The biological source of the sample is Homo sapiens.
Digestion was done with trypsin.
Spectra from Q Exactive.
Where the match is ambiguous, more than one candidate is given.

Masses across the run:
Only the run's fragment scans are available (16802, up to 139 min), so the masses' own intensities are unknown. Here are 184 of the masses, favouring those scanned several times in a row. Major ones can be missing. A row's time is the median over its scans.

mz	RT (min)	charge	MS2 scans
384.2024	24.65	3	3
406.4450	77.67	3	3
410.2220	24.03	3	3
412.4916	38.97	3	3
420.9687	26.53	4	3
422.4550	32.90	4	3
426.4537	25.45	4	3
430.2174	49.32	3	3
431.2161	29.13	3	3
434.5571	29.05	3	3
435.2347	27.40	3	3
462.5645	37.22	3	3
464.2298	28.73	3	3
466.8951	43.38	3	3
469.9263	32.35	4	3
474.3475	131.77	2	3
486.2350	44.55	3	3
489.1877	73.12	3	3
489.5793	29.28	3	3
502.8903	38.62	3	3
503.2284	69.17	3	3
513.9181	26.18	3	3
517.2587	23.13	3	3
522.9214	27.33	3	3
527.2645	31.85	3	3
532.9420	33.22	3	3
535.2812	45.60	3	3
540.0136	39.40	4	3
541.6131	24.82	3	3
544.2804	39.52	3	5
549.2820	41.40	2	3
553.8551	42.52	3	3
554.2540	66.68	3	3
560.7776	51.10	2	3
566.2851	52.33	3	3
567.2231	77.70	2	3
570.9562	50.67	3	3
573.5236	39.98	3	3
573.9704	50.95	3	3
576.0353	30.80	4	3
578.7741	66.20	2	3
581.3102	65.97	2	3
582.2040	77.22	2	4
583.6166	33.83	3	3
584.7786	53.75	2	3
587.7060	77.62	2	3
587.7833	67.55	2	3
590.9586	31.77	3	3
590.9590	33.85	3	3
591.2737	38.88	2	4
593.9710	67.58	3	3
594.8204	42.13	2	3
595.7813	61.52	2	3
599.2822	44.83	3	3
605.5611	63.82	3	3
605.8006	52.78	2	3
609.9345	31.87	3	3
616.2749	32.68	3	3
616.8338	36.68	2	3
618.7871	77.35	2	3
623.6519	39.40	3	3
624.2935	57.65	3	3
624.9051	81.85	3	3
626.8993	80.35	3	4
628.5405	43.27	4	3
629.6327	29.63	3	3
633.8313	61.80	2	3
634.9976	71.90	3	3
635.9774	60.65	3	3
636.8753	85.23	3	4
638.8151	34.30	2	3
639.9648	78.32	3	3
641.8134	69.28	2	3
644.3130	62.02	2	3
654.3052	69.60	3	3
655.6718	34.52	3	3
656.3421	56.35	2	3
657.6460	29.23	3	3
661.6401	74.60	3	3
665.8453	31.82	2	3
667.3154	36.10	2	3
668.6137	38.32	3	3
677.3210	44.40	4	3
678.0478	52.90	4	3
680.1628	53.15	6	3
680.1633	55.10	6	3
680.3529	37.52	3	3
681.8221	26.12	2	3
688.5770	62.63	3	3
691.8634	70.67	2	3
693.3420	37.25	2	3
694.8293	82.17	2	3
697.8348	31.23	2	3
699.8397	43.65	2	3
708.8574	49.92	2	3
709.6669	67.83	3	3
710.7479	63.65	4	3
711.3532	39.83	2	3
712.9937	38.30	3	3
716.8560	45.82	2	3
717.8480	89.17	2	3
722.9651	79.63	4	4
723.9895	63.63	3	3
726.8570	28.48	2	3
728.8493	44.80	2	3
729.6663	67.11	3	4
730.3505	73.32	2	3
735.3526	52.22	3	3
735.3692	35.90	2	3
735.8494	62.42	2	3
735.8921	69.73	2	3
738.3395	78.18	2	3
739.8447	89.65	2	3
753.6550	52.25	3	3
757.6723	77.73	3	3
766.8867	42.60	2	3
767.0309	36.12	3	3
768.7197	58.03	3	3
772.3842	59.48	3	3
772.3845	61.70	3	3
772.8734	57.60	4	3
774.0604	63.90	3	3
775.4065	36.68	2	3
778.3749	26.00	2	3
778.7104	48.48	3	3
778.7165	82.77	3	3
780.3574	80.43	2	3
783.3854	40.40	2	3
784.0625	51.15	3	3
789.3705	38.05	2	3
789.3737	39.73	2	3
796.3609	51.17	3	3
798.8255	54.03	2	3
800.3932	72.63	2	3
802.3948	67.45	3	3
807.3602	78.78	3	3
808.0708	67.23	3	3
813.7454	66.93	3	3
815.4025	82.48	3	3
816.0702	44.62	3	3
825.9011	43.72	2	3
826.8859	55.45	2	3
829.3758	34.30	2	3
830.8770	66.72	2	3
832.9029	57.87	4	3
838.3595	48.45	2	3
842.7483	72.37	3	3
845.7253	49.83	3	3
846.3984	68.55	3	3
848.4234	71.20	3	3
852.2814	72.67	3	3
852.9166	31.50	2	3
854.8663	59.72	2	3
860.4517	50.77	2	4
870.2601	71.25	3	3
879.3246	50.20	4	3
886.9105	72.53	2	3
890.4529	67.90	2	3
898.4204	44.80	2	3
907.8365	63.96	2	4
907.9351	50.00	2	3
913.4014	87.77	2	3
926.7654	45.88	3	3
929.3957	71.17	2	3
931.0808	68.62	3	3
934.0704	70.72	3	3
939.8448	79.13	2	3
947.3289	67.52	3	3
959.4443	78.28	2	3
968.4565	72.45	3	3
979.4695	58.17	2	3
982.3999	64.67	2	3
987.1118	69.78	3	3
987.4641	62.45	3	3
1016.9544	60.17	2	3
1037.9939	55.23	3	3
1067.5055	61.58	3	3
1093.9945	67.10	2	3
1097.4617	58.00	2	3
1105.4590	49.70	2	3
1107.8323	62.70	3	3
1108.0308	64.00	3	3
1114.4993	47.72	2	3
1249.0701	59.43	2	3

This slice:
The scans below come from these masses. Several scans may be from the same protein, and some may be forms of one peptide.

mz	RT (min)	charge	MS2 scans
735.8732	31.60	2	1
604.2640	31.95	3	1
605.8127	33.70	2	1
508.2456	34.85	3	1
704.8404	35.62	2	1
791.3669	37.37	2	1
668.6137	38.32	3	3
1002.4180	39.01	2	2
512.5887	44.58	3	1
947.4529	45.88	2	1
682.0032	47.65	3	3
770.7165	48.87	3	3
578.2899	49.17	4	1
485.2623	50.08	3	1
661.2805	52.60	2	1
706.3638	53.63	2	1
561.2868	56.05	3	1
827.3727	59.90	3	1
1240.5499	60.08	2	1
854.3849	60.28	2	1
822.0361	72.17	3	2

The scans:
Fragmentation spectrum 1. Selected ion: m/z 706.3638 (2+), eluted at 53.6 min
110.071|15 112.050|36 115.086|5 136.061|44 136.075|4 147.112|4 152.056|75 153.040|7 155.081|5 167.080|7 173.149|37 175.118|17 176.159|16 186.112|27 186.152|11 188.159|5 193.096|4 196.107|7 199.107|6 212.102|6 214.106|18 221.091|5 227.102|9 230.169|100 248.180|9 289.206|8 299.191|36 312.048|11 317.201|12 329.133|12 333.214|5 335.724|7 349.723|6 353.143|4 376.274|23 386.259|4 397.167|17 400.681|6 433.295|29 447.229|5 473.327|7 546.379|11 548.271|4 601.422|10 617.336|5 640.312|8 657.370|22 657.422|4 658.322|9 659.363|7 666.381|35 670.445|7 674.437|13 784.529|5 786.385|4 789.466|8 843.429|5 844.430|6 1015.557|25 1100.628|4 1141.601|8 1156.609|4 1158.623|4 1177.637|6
Fragment annotation: y1 at 376.27, y2 at 433.30, y3 at 546.38, y4 at 674.44, y5 at 789.47, y7 at 1015.56, b1 at 397.17, b4-H3PO4 at 640.31, prec-H3PO4++ at 657.37, cleaved tag at 230.17
Candidate: (tmt)-S(ph)PEDQLGK(tmt) (confident)
Source protein: Protein TASOR (TASOR, Q9UK61)

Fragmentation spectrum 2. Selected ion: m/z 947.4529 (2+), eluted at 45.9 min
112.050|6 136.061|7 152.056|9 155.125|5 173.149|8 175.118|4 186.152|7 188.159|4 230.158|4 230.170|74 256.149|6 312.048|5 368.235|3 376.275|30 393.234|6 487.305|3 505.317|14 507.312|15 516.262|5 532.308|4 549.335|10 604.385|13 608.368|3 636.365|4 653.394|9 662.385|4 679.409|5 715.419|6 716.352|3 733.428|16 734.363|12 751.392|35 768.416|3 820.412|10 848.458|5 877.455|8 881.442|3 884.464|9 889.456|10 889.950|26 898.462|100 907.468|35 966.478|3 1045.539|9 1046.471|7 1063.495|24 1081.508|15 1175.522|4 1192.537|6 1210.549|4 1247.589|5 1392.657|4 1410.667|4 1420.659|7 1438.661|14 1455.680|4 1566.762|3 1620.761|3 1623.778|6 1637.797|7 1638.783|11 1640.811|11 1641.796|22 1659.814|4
Fragment annotation: y1 at 376.28, y2 at 505.32, y3 at 604.39, y4 at 733.43, y5 at 848.46, b1 at 393.23, b2 at 549.34, b3 at 636.37, b4 at 751.39, y2-H2O at 487.31, y4-H2O at 715.42, y7-H3PO4 at 1045.54, y9-H3PO4 at 1247.59, b2-NH3 at 532.31, b4-NH3 at 734.36, b5-H3PO4 at 820.41, b7-H3PO4 at 1063.50, b8-H3PO4 at 1192.54, b10-H3PO4 at 1420.66, a3 at 608.37, prec-H3PO4++ at 898.46, cleaved tag at 230.17
Candidate: (tmt)-YRSDS(ph)QDEVEK(tmt) (confident)
Source protein: Mitochondrial fission regulator 1 (MTFR1, Q15390)

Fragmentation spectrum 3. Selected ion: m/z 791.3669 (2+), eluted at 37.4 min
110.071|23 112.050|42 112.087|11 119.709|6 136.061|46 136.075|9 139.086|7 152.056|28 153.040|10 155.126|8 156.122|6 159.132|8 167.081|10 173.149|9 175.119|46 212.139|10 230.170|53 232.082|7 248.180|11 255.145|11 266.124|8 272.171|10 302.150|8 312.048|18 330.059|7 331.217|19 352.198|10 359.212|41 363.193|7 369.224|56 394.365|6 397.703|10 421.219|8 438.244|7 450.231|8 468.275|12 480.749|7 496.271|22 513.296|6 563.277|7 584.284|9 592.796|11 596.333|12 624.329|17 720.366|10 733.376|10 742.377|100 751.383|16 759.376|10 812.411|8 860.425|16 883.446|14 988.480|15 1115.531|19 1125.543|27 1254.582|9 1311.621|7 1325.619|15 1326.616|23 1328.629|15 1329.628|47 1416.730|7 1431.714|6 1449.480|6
Fragment annotation: y1 at 175.12, y2 at 272.17, y3 at 369.22, b1 at 359.21, b2 at 496.27, b3 at 624.33, b5 at 812.41, b6 at 883.45, y2-NH3 at 255.15, y3-NH3 at 352.20, y4-H3PO4 at 438.24, y7-H3PO4 at 759.38, y8-H3PO4 at 860.43, y9-H3PO4 at 988.48, y10-H3PO4 at 1125.54, y10-H3PO4++ at 563.28, b5-H2O++ at 397.70, b8-H3PO4 at 1115.53, a1 at 331.22, a2 at 468.28, a3 at 596.33, prec-H3PO4++ at 742.38, int HQ at 266.12, H immonium at 110.07, R-NH3 immonium at 112.09, Y immonium at 136.08, cleaved tag at 230.17
Candidate: (tmt)-EHQTSAYS(ph)PPR (confident)
Source protein: Abscission/NoCut checkpoint regulator (ZFYVE19, Q96K21)

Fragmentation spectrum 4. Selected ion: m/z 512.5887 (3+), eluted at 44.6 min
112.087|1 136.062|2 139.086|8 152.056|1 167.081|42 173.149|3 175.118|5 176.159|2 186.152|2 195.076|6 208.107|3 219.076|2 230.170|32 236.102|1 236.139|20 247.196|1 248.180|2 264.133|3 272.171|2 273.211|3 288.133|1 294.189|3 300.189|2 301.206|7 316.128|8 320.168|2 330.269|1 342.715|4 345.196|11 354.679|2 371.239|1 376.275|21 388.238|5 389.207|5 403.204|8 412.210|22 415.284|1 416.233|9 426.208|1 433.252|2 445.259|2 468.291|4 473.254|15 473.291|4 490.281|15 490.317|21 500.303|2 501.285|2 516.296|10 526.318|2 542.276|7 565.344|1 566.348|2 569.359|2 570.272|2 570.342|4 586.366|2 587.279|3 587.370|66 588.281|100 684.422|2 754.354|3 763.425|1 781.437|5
Fragment annotation: y1 at 376.28, y2 at 490.32, y3 at 587.37, y3++ at 294.19, y4 at 684.42, y4++ at 342.72, b1 at 345.20, b2 at 416.23, b3 at 473.25, b4 at 588.28, y2-NH3 at 473.29, y3-H2O at 569.36, y3-NH3 at 570.34, y9-H2O++ at 587.28, b4-H2O at 570.27, b6-H3PO4 at 754.35, a2 at 388.24, a3 at 445.26, cleaved tag at 230.17
Candidate: (tmt)-DAGDPS(ph)PPNK(tmt) (confident)
Source protein: WW domain-containing adapter protein with coiled-coil (WAC, Q9BTA9)

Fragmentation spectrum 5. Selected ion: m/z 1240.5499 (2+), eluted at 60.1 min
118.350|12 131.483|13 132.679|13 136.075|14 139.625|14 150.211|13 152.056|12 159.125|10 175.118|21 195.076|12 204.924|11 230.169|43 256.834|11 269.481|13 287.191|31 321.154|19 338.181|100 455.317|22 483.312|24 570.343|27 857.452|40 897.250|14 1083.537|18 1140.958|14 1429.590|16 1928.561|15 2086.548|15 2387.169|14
Fragment annotation: y1 at 175.12, y2 at 338.18, b1 at 287.19, b3 at 483.31, b4 at 570.34, b7 at 857.45, b9 at 1083.54, y2-NH3 at 321.15, a3 at 455.32, Y immonium at 136.08, cleaved tag at 230.17
Candidate: (tmt)-GPVSGTEPEPVYS(ph)M(ox)EAADYR (leaning); alternatively (tmt)-GPVSGTEPEPVY(ph)SM(ox)EAADYR (doubtful)
Source protein: Src substrate cortactin (CTTN, Q14247)

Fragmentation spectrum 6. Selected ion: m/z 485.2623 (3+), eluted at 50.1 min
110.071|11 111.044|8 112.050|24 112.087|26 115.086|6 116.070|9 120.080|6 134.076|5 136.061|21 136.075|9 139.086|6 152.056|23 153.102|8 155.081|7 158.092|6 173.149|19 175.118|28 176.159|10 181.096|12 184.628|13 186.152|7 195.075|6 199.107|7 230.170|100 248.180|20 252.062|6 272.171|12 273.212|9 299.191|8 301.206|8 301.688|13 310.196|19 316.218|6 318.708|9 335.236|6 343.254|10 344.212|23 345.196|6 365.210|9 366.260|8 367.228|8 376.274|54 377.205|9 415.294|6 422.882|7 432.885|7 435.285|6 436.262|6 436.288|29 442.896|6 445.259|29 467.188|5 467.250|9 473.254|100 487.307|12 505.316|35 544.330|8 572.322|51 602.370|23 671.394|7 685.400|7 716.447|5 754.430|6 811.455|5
Fragment annotation: y1 at 376.27, y2 at 505.32, y3 at 602.37, y3++ at 301.69, b1 at 344.21, b2 at 473.25, b3 at 572.32, b4 at 671.39, y2-H2O at 487.31, y4-H3PO4 at 685.40, b5-H3PO4 at 754.43, a1 at 316.22, a2 at 445.26, a3 at 544.33, cleaved tag at 230.17
Candidate: (tmt)-NEVVT(ph)PEK(tmt) (confident)
Source protein: BRCA1-associated RING domain protein 1 (BARD1, Q99728)

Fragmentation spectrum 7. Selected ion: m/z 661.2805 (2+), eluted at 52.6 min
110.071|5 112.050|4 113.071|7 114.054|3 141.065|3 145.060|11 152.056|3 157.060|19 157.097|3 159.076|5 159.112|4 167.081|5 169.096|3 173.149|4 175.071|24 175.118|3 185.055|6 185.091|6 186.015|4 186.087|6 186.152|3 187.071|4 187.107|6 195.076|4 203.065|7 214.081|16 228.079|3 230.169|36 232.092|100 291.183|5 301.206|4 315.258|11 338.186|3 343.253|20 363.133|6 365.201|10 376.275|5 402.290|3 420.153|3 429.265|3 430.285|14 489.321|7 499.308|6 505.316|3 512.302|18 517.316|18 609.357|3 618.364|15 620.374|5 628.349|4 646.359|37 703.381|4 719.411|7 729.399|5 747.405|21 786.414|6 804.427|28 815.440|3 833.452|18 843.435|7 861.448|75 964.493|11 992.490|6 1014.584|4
Fragment annotation: y1 at 186.02, b1 at 343.25, b2 at 430.29, b3 at 517.32, b4 at 646.36, b5 at 747.41, b6 at 804.43, b7 at 861.45, b8 at 992.49, y2-H3PO4 at 175.07, y3-H3PO4 at 232.09, y4-H3PO4 at 363.13, y5-H3PO4 at 420.15, b3-H2O at 499.31, b4-H2O at 628.35, b5-H2O at 729.40, b6-H2O at 786.41, b7-H2O at 843.44, a1 at 315.26, a2 at 402.29, a3 at 489.32, a4 at 618.36, a5 at 719.41, a7 at 833.45, a8 at 964.49, int TG-H2O at 141.07, int GS at 145.06, int TG at 159.08, cleaved tag at 230.17
Candidate: (tmt)-LSSETGGMGSS(ph) (leaning); alternatively (tmt)-LSSETGGMGS(ph)S (doubtful)
Source protein: Poly(rC)-binding protein 2 (PCBP2, Q15366)

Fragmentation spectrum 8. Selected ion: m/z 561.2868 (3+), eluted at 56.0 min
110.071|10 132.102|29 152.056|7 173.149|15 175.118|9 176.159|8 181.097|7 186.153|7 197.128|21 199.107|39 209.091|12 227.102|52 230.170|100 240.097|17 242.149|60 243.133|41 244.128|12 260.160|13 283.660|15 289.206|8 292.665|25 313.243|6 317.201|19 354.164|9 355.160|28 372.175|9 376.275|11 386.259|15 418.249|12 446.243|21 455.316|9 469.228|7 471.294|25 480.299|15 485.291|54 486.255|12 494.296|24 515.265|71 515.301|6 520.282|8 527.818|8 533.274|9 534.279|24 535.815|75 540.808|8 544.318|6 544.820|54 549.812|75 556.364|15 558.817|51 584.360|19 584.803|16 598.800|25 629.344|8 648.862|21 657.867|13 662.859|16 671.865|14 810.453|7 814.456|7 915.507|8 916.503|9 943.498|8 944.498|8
Fragment annotation: y1 at 132.10, y2 at 260.16, y4 at 486.26, b1 at 317.20, b2 at 446.24, b5++ at 534.28, b6++ at 598.80, y2-H2O at 242.15, y2-NH3 at 243.13, y3-NH3 at 372.18, y4-NH3 at 469.23, b3-H3PO4 at 515.27, b5-H3PO4++ at 485.29, b6-H3PO4++ at 549.81, b8-H3PO4++ at 662.86, a1 at 289.21, a2 at 418.25, int PEQ at 355.16, int PK(tmt)E at 584.36, int PK(tmt)EPE at 810.45, cleaved tag at 230.17
Candidate: (tmt)-SES(ph)PK(tmt)EPEQL (confident)
Source protein: Heterogeneous nuclear ribonucleoprotein A1 (HNRNPA1, P09651) (or a close relative)

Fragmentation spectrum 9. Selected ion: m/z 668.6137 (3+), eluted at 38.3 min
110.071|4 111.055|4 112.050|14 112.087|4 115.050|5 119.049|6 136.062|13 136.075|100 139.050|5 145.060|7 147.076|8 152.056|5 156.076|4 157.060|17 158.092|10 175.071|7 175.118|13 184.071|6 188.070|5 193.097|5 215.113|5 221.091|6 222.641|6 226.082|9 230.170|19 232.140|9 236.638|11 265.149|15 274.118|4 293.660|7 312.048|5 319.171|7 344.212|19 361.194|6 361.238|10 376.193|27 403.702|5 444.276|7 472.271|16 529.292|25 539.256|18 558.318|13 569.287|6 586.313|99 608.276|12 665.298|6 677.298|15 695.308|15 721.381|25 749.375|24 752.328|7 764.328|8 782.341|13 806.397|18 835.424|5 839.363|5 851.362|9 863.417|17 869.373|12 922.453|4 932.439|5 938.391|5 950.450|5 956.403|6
Fragment annotation: y1 at 175.12, y2 at 232.14, y3 at 319.17, y4 at 376.19, y5 at 539.26, b1 at 344.21, b2 at 472.27, b3 at 529.29, b4 at 586.31, b5 at 749.38, b6 at 806.40, b7 at 863.42, b8 at 950.45, y1-NH3 at 158.09, y2-NH3 at 215.11, y6-H3PO4 at 608.28, y7-H3PO4 at 695.31, y8-H3PO4 at 782.34, y9-H3PO4 at 869.37, y10-H3PO4 at 956.40, b4-NH3 at 569.29, b8-H2O at 932.44, a2 at 444.28, a4 at 558.32, a5 at 721.38, a7 at 835.42, a8 at 922.45, int GG at 115.05, int GS at 145.06, int SS-CO at 147.08, int SS-H2O at 157.06, int SS at 175.07, int GY-CO at 193.10, int GY at 221.09, R-NH3 immonium at 112.09, Y immonium at 136.08, cleaved tag at 230.17
Candidate: (tmt)-NQGGYGGSSSSSS(ph)YGSGR (fairly confident); alternatively (tmt)-NQGGYGGSSSSS(ph)SYGSGR (doubtful)
Source protein: Heterogeneous nuclear ribonucleoprotein A1 (HNRNPA1, P09651) (or a close relative)

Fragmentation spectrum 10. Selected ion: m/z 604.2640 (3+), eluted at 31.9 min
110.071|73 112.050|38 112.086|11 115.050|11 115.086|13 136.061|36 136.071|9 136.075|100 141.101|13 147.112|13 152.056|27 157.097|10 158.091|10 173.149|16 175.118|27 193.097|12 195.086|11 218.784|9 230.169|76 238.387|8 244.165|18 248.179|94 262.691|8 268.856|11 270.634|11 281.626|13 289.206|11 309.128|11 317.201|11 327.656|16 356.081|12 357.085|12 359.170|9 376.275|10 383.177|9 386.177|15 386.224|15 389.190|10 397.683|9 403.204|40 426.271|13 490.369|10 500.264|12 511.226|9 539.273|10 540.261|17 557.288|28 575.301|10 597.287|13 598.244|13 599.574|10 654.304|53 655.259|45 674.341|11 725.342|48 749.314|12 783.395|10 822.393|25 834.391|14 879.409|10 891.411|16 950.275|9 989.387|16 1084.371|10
Fragment annotation: y1 at 175.12, y4 at 403.20, y5 at 540.26, y5++ at 270.63, y6 at 597.29, y7 at 654.30, y7++ at 327.66, y8 at 725.34, y9 at 822.39, y10 at 879.41, b1 at 317.20, b4 at 598.24, b5 at 655.26, b9 at 989.39, y1-NH3 at 158.09, y4-NH3 at 386.18, b2-H3PO4 at 386.22, b4-H3PO4 at 500.26, b5-H3PO4 at 557.29, b8-H3PO4 at 834.39, b9-H3PO4 at 891.41, a1 at 289.21, int GG at 115.05, int GH at 195.09, int GGHG at 309.13, H immonium at 110.07, R-NH3 immonium at 112.09, Y immonium at 136.08, cleaved tag at 230.17
Candidate: (tmt)-SS(ph)GGGYGGGPAGGHGGNR (fairly confident)
Source protein: ATP-dependent DNA/RNA helicase DHX36 (DHX36, Q9H2U1)

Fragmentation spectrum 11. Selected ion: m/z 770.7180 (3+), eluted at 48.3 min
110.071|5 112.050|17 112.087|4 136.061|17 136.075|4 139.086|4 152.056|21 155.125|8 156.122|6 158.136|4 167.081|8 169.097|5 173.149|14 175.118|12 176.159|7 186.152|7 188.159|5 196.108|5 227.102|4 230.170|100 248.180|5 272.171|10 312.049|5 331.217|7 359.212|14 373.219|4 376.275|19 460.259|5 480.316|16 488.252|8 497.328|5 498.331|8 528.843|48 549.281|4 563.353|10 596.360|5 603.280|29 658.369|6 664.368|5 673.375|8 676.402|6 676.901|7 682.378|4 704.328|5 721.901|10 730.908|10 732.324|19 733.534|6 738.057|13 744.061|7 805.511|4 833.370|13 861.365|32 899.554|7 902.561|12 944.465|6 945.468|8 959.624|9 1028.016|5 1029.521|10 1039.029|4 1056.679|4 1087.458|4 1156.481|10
Fragment annotation: y1 at 376.28, y2 at 733.53, y4 at 959.62, y4++ at 480.32, y5 at 1056.68, y5++ at 528.84, b1 at 359.21, b2 at 488.25, b3 at 603.28, b4 at 732.32, b5 at 861.37, b7 at 1087.46, y6-H3PO4++ at 563.35, y8-H3PO4++ at 676.40, b8-H3PO4 at 1156.48, a1 at 331.22, a2 at 460.26, a4 at 704.33, a5 at 833.37, prec-H3PO4+++ at 738.06, cleaved tag at 230.17, y8-H3PO4++ isotope at 676.90
Candidate: (tmt)-EEDEEPES(ph)PPEK(tmt)K(tmt) (confident)
Source protein: Nuclear ubiquitous casein and cyclin-dependent kinase substrate 1 (NUCKS1, Q9H1E3)

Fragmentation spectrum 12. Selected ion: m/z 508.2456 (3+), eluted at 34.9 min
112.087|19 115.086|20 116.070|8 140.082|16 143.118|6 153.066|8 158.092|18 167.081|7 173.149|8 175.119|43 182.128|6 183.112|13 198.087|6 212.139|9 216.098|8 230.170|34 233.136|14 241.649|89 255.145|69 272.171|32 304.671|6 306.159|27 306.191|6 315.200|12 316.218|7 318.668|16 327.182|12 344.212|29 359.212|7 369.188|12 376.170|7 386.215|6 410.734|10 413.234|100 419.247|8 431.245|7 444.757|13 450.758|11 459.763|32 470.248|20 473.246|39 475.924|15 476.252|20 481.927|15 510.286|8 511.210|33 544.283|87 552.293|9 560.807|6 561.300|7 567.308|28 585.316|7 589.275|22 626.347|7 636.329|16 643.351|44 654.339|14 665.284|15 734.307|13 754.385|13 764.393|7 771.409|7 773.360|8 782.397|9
Fragment annotation: y1 at 175.12, y2 at 272.17, y3 at 386.22, y4 at 473.25, y5 at 544.28, y6 at 643.35, y7 at 771.41, b1 at 344.21, b2 at 511.21, b4 at 665.28, y1-NH3 at 158.09, y2-NH3 at 255.15, y3-NH3 at 369.19, y7-NH3 at 754.39, b2-H3PO4 at 413.23, b3-H3PO4 at 510.29, b4-H3PO4 at 567.31, b5-H3PO4 at 654.34, b5-H2O at 734.31, b6-H3PO4 at 782.40, a1 at 316.22, int SQ-H2O at 198.09, int SQ at 216.10, R-NH3 immonium at 112.09, cleaved tag at 230.17
Candidate: (tmt)-NS(ph)PGSQVASNPR (confident)
Source protein: 5'-3' exoribonuclease 2 (XRN2, Q9H0D6)

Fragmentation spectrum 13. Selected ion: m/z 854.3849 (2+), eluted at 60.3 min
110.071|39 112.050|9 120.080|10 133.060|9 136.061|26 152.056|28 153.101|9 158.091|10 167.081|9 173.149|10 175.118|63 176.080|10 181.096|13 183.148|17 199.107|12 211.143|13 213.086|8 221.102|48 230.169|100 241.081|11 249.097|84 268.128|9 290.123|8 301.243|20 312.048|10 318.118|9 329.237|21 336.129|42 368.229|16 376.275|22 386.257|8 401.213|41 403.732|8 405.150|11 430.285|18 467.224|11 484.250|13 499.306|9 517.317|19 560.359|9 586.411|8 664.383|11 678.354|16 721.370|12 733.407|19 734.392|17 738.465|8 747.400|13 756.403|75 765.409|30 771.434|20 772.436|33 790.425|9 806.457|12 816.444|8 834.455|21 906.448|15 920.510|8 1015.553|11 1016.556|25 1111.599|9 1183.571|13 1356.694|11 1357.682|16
Fragment annotation: y1 at 175.12, y3 at 401.21, b1 at 329.24, b2 at 430.29, b3 at 517.32, b4 at 664.38, y1-NH3 at 158.09, y4-H3PO4 at 484.25, y6-H3PO4 at 678.35, b3-H2O at 499.31, b5-H2O at 733.41, b6-H3PO4 at 834.46, a1 at 301.24, F immonium at 120.08, cleaved tag at 230.17
Candidate: (tmt)-VTSFST(ph)PPT(ph)PER (tentative); alternatively (tmt)-VTSFS(ph)TPPT(ph)PER (tentative)
Source protein: Uncharacterized protein KIAA0930 (KIAA0930, Q6ICG6)

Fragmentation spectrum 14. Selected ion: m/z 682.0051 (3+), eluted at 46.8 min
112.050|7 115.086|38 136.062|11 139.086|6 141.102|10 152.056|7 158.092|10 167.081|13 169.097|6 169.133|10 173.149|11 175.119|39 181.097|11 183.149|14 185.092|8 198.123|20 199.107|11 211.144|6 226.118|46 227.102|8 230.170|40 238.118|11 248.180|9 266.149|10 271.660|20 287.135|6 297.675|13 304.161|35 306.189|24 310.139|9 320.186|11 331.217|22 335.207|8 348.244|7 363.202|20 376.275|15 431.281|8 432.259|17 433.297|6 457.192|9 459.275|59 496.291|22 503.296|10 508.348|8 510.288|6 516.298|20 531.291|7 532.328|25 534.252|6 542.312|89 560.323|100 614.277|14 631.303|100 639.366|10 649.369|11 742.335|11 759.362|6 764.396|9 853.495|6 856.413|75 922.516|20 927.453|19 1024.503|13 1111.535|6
Fragment annotation: y1 at 175.12, y2 at 304.16, y4 at 534.25, y5 at 631.30, y6 at 759.36, y7 at 856.41, y8 at 927.45, y9 at 1024.50, b1 at 331.22, b2 at 459.28, b3 at 560.32, b6 at 853.50, y1-NH3 at 158.09, y2-NH3 at 287.14, y5-NH3 at 614.28, y6-NH3 at 742.34, b3-H2O at 542.31, b4-H2O at 639.37, b7-H3PO4 at 922.52, a2 at 431.28, a3 at 532.33, int PA-CO at 141.10, int PA at 169.10, int TP-H2O at 181.10, int PQ-CO at 198.12, int TP at 199.11, int PQ at 226.12, int PAP at 266.15, int PTEE at 457.19, cleaved tag at 230.17
Candidate: (tmt)-TQTPPVS(ph)PAPQPTEER (leaning); alternatively (tmt)-TQT(ph)PPVSPAPQPTEER (doubtful)
Source protein: Src substrate cortactin (CTTN, Q14247)

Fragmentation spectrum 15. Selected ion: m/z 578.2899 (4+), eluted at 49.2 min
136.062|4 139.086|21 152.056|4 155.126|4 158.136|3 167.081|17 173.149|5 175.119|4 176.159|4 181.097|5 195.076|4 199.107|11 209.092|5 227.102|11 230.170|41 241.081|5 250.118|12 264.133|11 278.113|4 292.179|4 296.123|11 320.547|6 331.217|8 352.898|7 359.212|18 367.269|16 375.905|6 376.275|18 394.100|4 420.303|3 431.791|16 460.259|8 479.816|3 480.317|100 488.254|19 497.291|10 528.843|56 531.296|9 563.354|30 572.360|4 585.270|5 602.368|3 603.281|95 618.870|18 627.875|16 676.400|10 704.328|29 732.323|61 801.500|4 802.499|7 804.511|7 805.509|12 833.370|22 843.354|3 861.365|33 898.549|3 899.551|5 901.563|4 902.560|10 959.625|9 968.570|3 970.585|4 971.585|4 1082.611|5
The same neutral mass as scan 11, in a different charge state. Recurring here: scan 11's b2, b3, b4, b5, y1, y4, y4++ and y5++.
Fragment annotation: y1 at 376.28, y2++ at 367.27, y3++ at 431.79, y4 at 959.63, y4++ at 480.32, y4+++ at 320.55, y5++ at 528.84, y5+++ at 352.90, b1 at 359.21, b2 at 488.25, b3 at 603.28, b4 at 732.32, b5 at 861.37, y6-H3PO4++ at 563.35, y7-H3PO4++ at 627.88, y8-H3PO4++ at 676.40, b3-H2O at 585.27, b5-H2O at 843.35, a1 at 331.22, a2 at 460.26, a4 at 704.33, a5 at 833.37, int EP-CO at 199.11, int EP-H2O at 209.09, int EP at 227.10, int PES(ph) at 394.10, cleaved tag at 230.17
Candidate: (tmt)-EEDEEPES(ph)PPEK(tmt)K(tmt) (confident)
Source protein: Nuclear ubiquitous casein and cyclin-dependent kinase substrate 1 (NUCKS1, Q9H1E3)

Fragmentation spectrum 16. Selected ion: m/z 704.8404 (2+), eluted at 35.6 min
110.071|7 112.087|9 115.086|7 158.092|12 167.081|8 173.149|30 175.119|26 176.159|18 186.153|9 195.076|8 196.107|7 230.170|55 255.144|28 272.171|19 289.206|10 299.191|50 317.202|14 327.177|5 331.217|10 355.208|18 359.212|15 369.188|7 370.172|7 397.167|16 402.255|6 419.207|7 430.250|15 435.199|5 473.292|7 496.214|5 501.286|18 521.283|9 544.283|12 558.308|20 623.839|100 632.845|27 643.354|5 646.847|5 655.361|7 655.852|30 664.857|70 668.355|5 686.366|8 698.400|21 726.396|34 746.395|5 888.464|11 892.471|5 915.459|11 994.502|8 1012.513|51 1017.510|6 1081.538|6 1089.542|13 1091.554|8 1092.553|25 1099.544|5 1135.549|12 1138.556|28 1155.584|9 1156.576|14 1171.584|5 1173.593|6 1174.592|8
Compared with scan 12, the neutral mass is about 114.05 Da lighter. Recurring here: scan 12's y1, y2, y5 and y6. Shifted by that mass: scan 12's b2 to 397.17 (b1 here).
Fragment annotation: y1 at 175.12, y2 at 272.17, y5 at 544.28, y6 at 643.35, y9 at 915.46, y10 at 1012.51, b1 at 397.17, y1-NH3 at 158.09, y2-NH3 at 255.14, y3-NH3 at 369.19, y10-H2O at 994.50, b5-H3PO4 at 668.36, prec-H3PO4++ at 655.85, int PGSQ at 370.17, R-NH3 immonium at 112.09, cleaved tag at 230.17
Candidate: (tmt)-S(ph)PGSQVASNPR (confident)
Source protein: 5'-3' exoribonuclease 2 (XRN2, Q9H0D6)

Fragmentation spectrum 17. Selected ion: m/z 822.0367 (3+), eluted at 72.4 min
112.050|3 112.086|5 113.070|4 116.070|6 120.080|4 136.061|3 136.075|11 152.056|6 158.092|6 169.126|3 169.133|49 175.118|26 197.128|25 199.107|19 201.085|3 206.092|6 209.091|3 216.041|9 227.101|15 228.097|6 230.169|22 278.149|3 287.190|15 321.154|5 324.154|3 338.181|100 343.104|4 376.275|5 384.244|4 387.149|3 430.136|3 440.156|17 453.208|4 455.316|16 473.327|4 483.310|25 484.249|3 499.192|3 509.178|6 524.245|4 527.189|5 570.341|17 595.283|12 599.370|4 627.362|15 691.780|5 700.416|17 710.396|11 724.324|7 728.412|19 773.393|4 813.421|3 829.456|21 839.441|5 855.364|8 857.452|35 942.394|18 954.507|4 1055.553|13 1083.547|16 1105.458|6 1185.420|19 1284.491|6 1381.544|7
Fragment annotation: y1 at 175.12, y2 at 338.18, y3 at 453.21, y4 at 524.25, y5 at 595.28, y6 at 724.32, y7 at 855.36, y8 at 942.39, y9 at 1185.42, y10 at 1284.49, y11 at 1381.54, b1 at 287.19, b2 at 384.24, b3 at 483.31, b4 at 570.34, b5 at 627.36, b6 at 728.41, b7 at 857.45, b8 at 954.51, b9 at 1083.55, y1-NH3 at 158.09, y2-NH3 at 321.15, b6-H2O at 710.40, b7-H2O at 839.44, a3 at 455.32, a5 at 599.37, a6 at 700.42, a7 at 829.46, a9 at 1055.55, int PV-CO at 169.13, int PV at 197.13, int EP-CO at 199.11, int EA at 201.09, int EP-H2O at 209.09, int EP at 227.10, int PEP at 324.15, int VY(ph) at 343.10, int EAAD at 387.15, int VY(ph)S at 430.14, int PVY(ph) at 440.16, int PVY(ph)S at 527.19, R-NH3 immonium at 112.09, Y immonium at 136.08, Y(ph) immonium at 216.04, cleaved tag at 230.17
Candidate: (tmt)-GPVSGTEPEPVY(ph)SMEAADYR (confident)
Source protein: Src substrate cortactin (CTTN, Q14247)

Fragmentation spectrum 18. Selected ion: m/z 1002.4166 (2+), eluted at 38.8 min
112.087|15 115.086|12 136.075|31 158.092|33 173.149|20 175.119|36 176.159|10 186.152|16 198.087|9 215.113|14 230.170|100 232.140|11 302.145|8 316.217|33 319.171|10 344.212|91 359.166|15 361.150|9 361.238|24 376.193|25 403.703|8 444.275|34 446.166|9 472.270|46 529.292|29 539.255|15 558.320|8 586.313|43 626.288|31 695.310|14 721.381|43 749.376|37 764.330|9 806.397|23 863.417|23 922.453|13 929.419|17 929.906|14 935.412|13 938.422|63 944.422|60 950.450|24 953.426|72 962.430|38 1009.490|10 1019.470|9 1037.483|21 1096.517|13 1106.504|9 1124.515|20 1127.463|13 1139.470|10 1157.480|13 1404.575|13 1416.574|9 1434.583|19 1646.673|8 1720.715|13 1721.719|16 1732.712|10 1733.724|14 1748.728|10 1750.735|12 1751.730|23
The same neutral mass as scan 9, in a different charge state and at about the same time. A modification may sit on another residue here, which would move the fragments between the two sites. Recurring here: that scan's b6, b7, b8, y1, y2, y3, y4 and y5.
Fragment annotation: y1 at 175.12, y2 at 232.14, y3 at 319.17, y4 at 376.19, y5 at 539.26, y6 at 626.29, b1 at 344.21, b2 at 472.27, b3 at 529.29, b4 at 586.31, b5 at 749.38, b6 at 806.40, b7 at 863.42, b8 at 950.45, b9 at 1037.48, b10 at 1124.52, y1-NH3 at 158.09, y2-NH3 at 215.11, y3-NH3 at 302.15, y4-NH3 at 359.17, y7-H3PO4 at 695.31, y13-H3PO4 at 1157.48, y16-H3PO4 at 1434.58, b9-H2O at 1019.47, b10-H2O at 1106.50, a1 at 316.22, a2 at 444.28, a4 at 558.32, a5 at 721.38, a8 at 922.45, a9 at 1009.49, a10 at 1096.52, prec-H3PO4++ at 953.43, R-NH3 immonium at 112.09, Y immonium at 136.08, cleaved tag at 230.17
Candidate: (tmt)-NQGGYGGSSSSS(ph)SYGSGR (fairly confident); alternatively (tmt)-NQGGYGGSSSS(ph)SSYGSGR (doubtful)
Source protein: Heterogeneous nuclear ribonucleoprotein A1 (HNRNPA1, P09651) (or a close relative)

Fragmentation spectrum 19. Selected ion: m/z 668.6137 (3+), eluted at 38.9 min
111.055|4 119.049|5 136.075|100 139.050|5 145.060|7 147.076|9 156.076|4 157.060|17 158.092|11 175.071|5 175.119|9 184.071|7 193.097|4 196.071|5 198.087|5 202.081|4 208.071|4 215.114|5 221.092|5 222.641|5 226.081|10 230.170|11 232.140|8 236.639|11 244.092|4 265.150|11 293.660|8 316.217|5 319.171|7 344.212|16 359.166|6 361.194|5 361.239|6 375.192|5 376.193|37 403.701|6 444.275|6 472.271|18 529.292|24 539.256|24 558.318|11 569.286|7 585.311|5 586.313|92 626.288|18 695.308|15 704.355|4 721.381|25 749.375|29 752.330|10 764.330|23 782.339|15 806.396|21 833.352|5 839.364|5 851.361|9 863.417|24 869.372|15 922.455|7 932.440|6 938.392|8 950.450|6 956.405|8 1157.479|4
The same precursor as scan 9. A modification may sit on another residue here, which would move the fragments between the two sites. The peaks in common include scan 9's b6, b7, b8, y1, y2, y3, y4 and y5.
Fragment annotation: y1 at 175.12, y2 at 232.14, y3 at 319.17, y4 at 376.19, y5 at 539.26, y6 at 626.29, b1 at 344.21, b2 at 472.27, b3 at 529.29, b4 at 586.31, b5 at 749.38, b6 at 806.40, b7 at 863.42, b8 at 950.45, y1-NH3 at 158.09, y2-NH3 at 215.11, y4-NH3 at 359.17, y7-H3PO4 at 695.31, y8-H3PO4 at 782.34, y9-H3PO4 at 869.37, y10-H3PO4 at 956.41, y13-H3PO4 at 1157.48, b4-NH3 at 569.29, b8-H2O at 932.44, a1 at 316.22, a2 at 444.28, a4 at 558.32, a5 at 721.38, a8 at 922.46, int GS at 145.06, int SS-CO at 147.08, int SS-H2O at 157.06, int SS at 175.07, int GGS-H2O at 184.07, int GY-CO at 193.10, int GGS at 202.08, int GY at 221.09, Y immonium at 136.08, cleaved tag at 230.17
Candidate: (tmt)-NQGGYGGSSSSS(ph)SYGSGR (fairly confident); alternatively (tmt)-NQGGYGGSSSS(ph)SSYGSGR (doubtful)
Source protein: Heterogeneous nuclear ribonucleoprotein A1 (HNRNPA1, P09651) (or a close relative)

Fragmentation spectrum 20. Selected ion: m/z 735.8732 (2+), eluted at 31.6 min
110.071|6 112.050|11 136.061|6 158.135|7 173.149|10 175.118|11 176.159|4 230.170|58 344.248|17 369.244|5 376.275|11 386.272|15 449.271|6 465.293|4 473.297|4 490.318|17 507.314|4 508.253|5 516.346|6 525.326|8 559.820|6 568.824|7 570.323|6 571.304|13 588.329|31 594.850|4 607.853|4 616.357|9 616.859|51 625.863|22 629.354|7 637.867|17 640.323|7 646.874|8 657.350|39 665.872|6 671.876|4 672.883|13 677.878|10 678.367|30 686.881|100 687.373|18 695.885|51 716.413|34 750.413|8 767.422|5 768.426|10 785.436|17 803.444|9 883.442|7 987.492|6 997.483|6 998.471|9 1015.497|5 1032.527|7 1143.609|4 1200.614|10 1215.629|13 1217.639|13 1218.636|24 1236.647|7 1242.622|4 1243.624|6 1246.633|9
Fragment annotation: y1 at 376.28, y2 at 490.32, y4 at 716.41, b1 at 386.27, b2 at 473.30, b3 at 588.33, y5-H3PO4 at 785.44, y7-H3PO4 at 987.49, b3-H2O at 570.32, b3-NH3 at 571.30, b4-H3PO4 at 657.35, b6-H3PO4 at 883.44, b7-H3PO4 at 997.48, prec-H3PO4++ at 686.88, cleaved tag at 230.17
Candidate: (tmt)-RSDS(ph)PENK(tmt) (confident)
Source protein: WW domain-containing adapter protein with coiled-coil (WAC, Q9BTA9)

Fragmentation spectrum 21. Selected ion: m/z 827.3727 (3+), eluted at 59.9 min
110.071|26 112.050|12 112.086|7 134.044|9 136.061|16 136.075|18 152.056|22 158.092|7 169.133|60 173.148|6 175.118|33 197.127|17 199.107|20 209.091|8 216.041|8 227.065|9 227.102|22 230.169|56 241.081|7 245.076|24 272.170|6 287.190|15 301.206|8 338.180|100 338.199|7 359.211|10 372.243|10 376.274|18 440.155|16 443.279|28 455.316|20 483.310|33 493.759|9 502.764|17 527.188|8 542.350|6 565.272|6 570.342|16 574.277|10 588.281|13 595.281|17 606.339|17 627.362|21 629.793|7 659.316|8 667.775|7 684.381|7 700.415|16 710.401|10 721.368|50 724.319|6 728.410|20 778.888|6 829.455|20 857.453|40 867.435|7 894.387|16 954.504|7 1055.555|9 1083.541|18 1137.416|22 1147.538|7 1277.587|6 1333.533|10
Against scan 17, the neutral mass is about 16.01 Da heavier. Shared peaks include that scan's b6, b7, b8, b9, y1, y2, y5 and y6.
Fragment annotation: y1 at 175.12, y2 at 338.18, y5 at 595.28, y6 at 724.32, b1 at 287.19, b3 at 483.31, b4 at 570.34, b5 at 627.36, b6 at 728.41, b7 at 857.45, b8 at 954.50, b9 at 1083.54, y1-NH3 at 158.09, y9-CH4SO at 1137.42, y11-CH4SO at 1333.53, b6-H2O at 710.40, a3 at 455.32, a4 at 542.35, a6 at 700.42, a7 at 829.46, a9 at 1055.56, int PVYS(ph) at 527.19, R-NH3 immonium at 112.09, Y immonium at 136.08, cleaved tag at 230.17
Candidate: (tmt)-GPVSGTEPEPVYS(ph)M(ox)EAADYR (tentative); alternatively (tmt)-GPVSGTEPEPVY(ph)SM(ox)EAADYR (doubtful)
Source protein: Src substrate cortactin (CTTN, Q14247)

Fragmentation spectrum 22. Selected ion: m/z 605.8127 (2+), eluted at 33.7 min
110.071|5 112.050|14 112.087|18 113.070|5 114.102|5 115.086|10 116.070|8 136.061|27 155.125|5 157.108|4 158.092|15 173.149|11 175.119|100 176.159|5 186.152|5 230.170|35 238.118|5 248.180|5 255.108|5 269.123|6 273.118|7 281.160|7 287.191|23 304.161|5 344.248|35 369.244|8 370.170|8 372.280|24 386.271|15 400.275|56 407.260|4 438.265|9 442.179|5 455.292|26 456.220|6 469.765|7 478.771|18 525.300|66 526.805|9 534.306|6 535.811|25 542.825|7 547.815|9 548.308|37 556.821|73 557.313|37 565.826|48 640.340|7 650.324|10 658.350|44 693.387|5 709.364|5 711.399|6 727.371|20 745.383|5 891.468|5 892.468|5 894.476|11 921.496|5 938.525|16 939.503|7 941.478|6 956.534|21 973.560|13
Fragment annotation: y1 at 175.12, y6 at 658.35, b1 at 386.27, b3 at 650.32, y1-H2O at 157.11, y1-NH3 at 158.09, y2-NH3 at 273.12, y6-H2O at 640.34, y7-H3PO4 at 727.37, b2-H3PO4 at 455.29, b7-H3PO4 at 938.53, b7-H3PO4++ at 469.77, prec-H3PO4++ at 556.82, R-NH3 immonium at 112.09, cleaved tag at 230.17
Candidate: (tmt)-RS(ph)PASIDR (confident)
Source protein: Signal-induced proliferation-associated 1-like protein 1 (SIPA1L1, O43166)

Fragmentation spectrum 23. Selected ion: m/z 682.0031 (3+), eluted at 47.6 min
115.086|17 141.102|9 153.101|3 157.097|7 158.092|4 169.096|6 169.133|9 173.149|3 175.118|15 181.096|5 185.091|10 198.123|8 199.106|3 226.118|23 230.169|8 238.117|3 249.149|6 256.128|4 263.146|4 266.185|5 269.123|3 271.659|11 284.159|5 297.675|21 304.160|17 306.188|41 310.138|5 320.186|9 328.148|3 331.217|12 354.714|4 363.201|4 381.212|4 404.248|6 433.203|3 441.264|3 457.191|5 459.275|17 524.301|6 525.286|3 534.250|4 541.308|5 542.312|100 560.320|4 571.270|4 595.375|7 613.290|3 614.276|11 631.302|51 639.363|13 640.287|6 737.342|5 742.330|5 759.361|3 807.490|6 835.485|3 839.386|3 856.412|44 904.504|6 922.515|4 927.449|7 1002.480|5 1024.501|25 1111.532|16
Fragment annotation: y1 at 175.12, y2 at 304.16, y3 at 433.20, y4 at 534.25, y5 at 631.30, y6 at 759.36, y7 at 856.41, y8 at 927.45, y9 at 1024.50, y10 at 1111.53, b1 at 331.22, b2 at 459.28, b3 at 640.29, b4 at 737.34, y1-NH3 at 158.09, y5-H2O at 613.29, y5-NH3 at 614.28, y6-NH3 at 742.33, y7-NH3 at 839.39, b2-H2O at 441.26, b3-H3PO4 at 542.31, b4-H3PO4 at 639.36, b6-H3PO4 at 835.49, b7-H3PO4 at 922.52, b7-H2O at 1002.48, int PA-CO at 141.10, int SP-CO at 157.10, int PA at 169.10, int PT-H2O at 181.10, int SP at 185.09, int PQ-CO at 198.12, int PT at 199.11, int PQ at 226.12, int SPA-H2O at 238.12, int SPA at 256.13, int PVS at 284.16, int PTE-H2O at 310.14, int PTE at 328.15, int PPVS at 381.21, int PTEE at 457.19, cleaved tag at 230.17
Candidate: (tmt)-TQT(ph)PPVSPAPQPTEER (confident)
Source protein: Src substrate cortactin (CTTN, Q14247)

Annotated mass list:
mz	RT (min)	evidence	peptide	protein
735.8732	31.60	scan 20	(tmt)-RSDS(ph)PENK(tmt)	WAC
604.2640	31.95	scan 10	(tmt)-SS(ph)GGGYGGGPAGGHGGNR	DHX36
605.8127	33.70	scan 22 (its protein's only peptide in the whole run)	(tmt)-RS(ph)PASIDR	SIPA1L1 (rests on one peptide)
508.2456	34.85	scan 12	(tmt)-NS(ph)PGSQVASNPR	XRN2
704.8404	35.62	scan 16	(tmt)-S(ph)PGSQVASNPR	XRN2
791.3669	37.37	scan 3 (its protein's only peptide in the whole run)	(tmt)-EHQTSAYS(ph)PPR	ZFYVE19 (rests on one peptide)
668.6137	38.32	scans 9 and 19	(tmt)-NQGGYGGSSSSSS(ph)YGSGR (site uncertain)	HNRNPA1 (or a close relative)
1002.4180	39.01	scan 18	(tmt)-NQGGYGGSSSSS(ph)SYGSGR (site uncertain)	HNRNPA1 (or a close relative)
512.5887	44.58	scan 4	(tmt)-DAGDPS(ph)PPNK(tmt)	WAC
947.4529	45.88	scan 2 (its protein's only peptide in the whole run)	(tmt)-YRSDS(ph)QDEVEK(tmt)	MTFR1 (rests on one peptide)
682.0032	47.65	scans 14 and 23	(tmt)-TQT(ph)PPVSPAPQPTEER	CTTN
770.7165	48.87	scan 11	(tmt)-EEDEEPES(ph)PPEK(tmt)K(tmt)	NUCKS1
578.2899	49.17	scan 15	(tmt)-EEDEEPES(ph)PPEK(tmt)K(tmt)	NUCKS1
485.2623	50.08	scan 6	(tmt)-NEVVT(ph)PEK(tmt)	BARD1
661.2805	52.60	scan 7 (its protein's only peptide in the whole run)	(tmt)-LSSETGGMGSS(ph) (site uncertain)	PCBP2 (rests on one peptide)
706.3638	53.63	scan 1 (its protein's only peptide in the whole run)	(tmt)-S(ph)PEDQLGK(tmt)	TASOR (rests on one peptide)
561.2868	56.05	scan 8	(tmt)-SES(ph)PK(tmt)EPEQL	HNRNPA1 (or a close relative)
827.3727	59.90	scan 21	(tmt)-GPVSGTEPEPVYS(ph)M(ox)EAADYR (site uncertain)	CTTN
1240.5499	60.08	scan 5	(tmt)-GPVSGTEPEPVYS(ph)M(ox)EAADYR (site uncertain)	CTTN
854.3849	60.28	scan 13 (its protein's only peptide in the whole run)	(tmt)-VTSFST(ph)PPT(ph)PER (site uncertain)	KIAA0930 (rests on one peptide)
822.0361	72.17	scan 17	(tmt)-GPVSGTEPEPVY(ph)SMEAADYR	CTTN

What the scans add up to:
- Scans 4 and 20: 2 peptides of WW domain-containing adapter protein with coiled-coil (WAC, Q9BTA9). These scans cover residues 48-57 and 61-68 of its 647 residues.
- Scans 5, 14, 17, 21 and 23: 2 peptides of Src substrate cortactin (CTTN, Q14247). These scans cover residues 399-414 and 435-454 of its 550 residues.
- Scans 8, 9, 18 and 19: 2 peptides of Heterogeneous nuclear ribonucleoprotein A1 (HNRNPA1, P09651). These scans cover residues 4-13 and 353-370 of its 372 residues. Each could also come from a close relative.
- Scans 12 and 16: 2 peptides of 5'-3' exoribonuclease 2 (XRN2, Q9H0D6). These scans cover residues 447-458 of its 950 residues.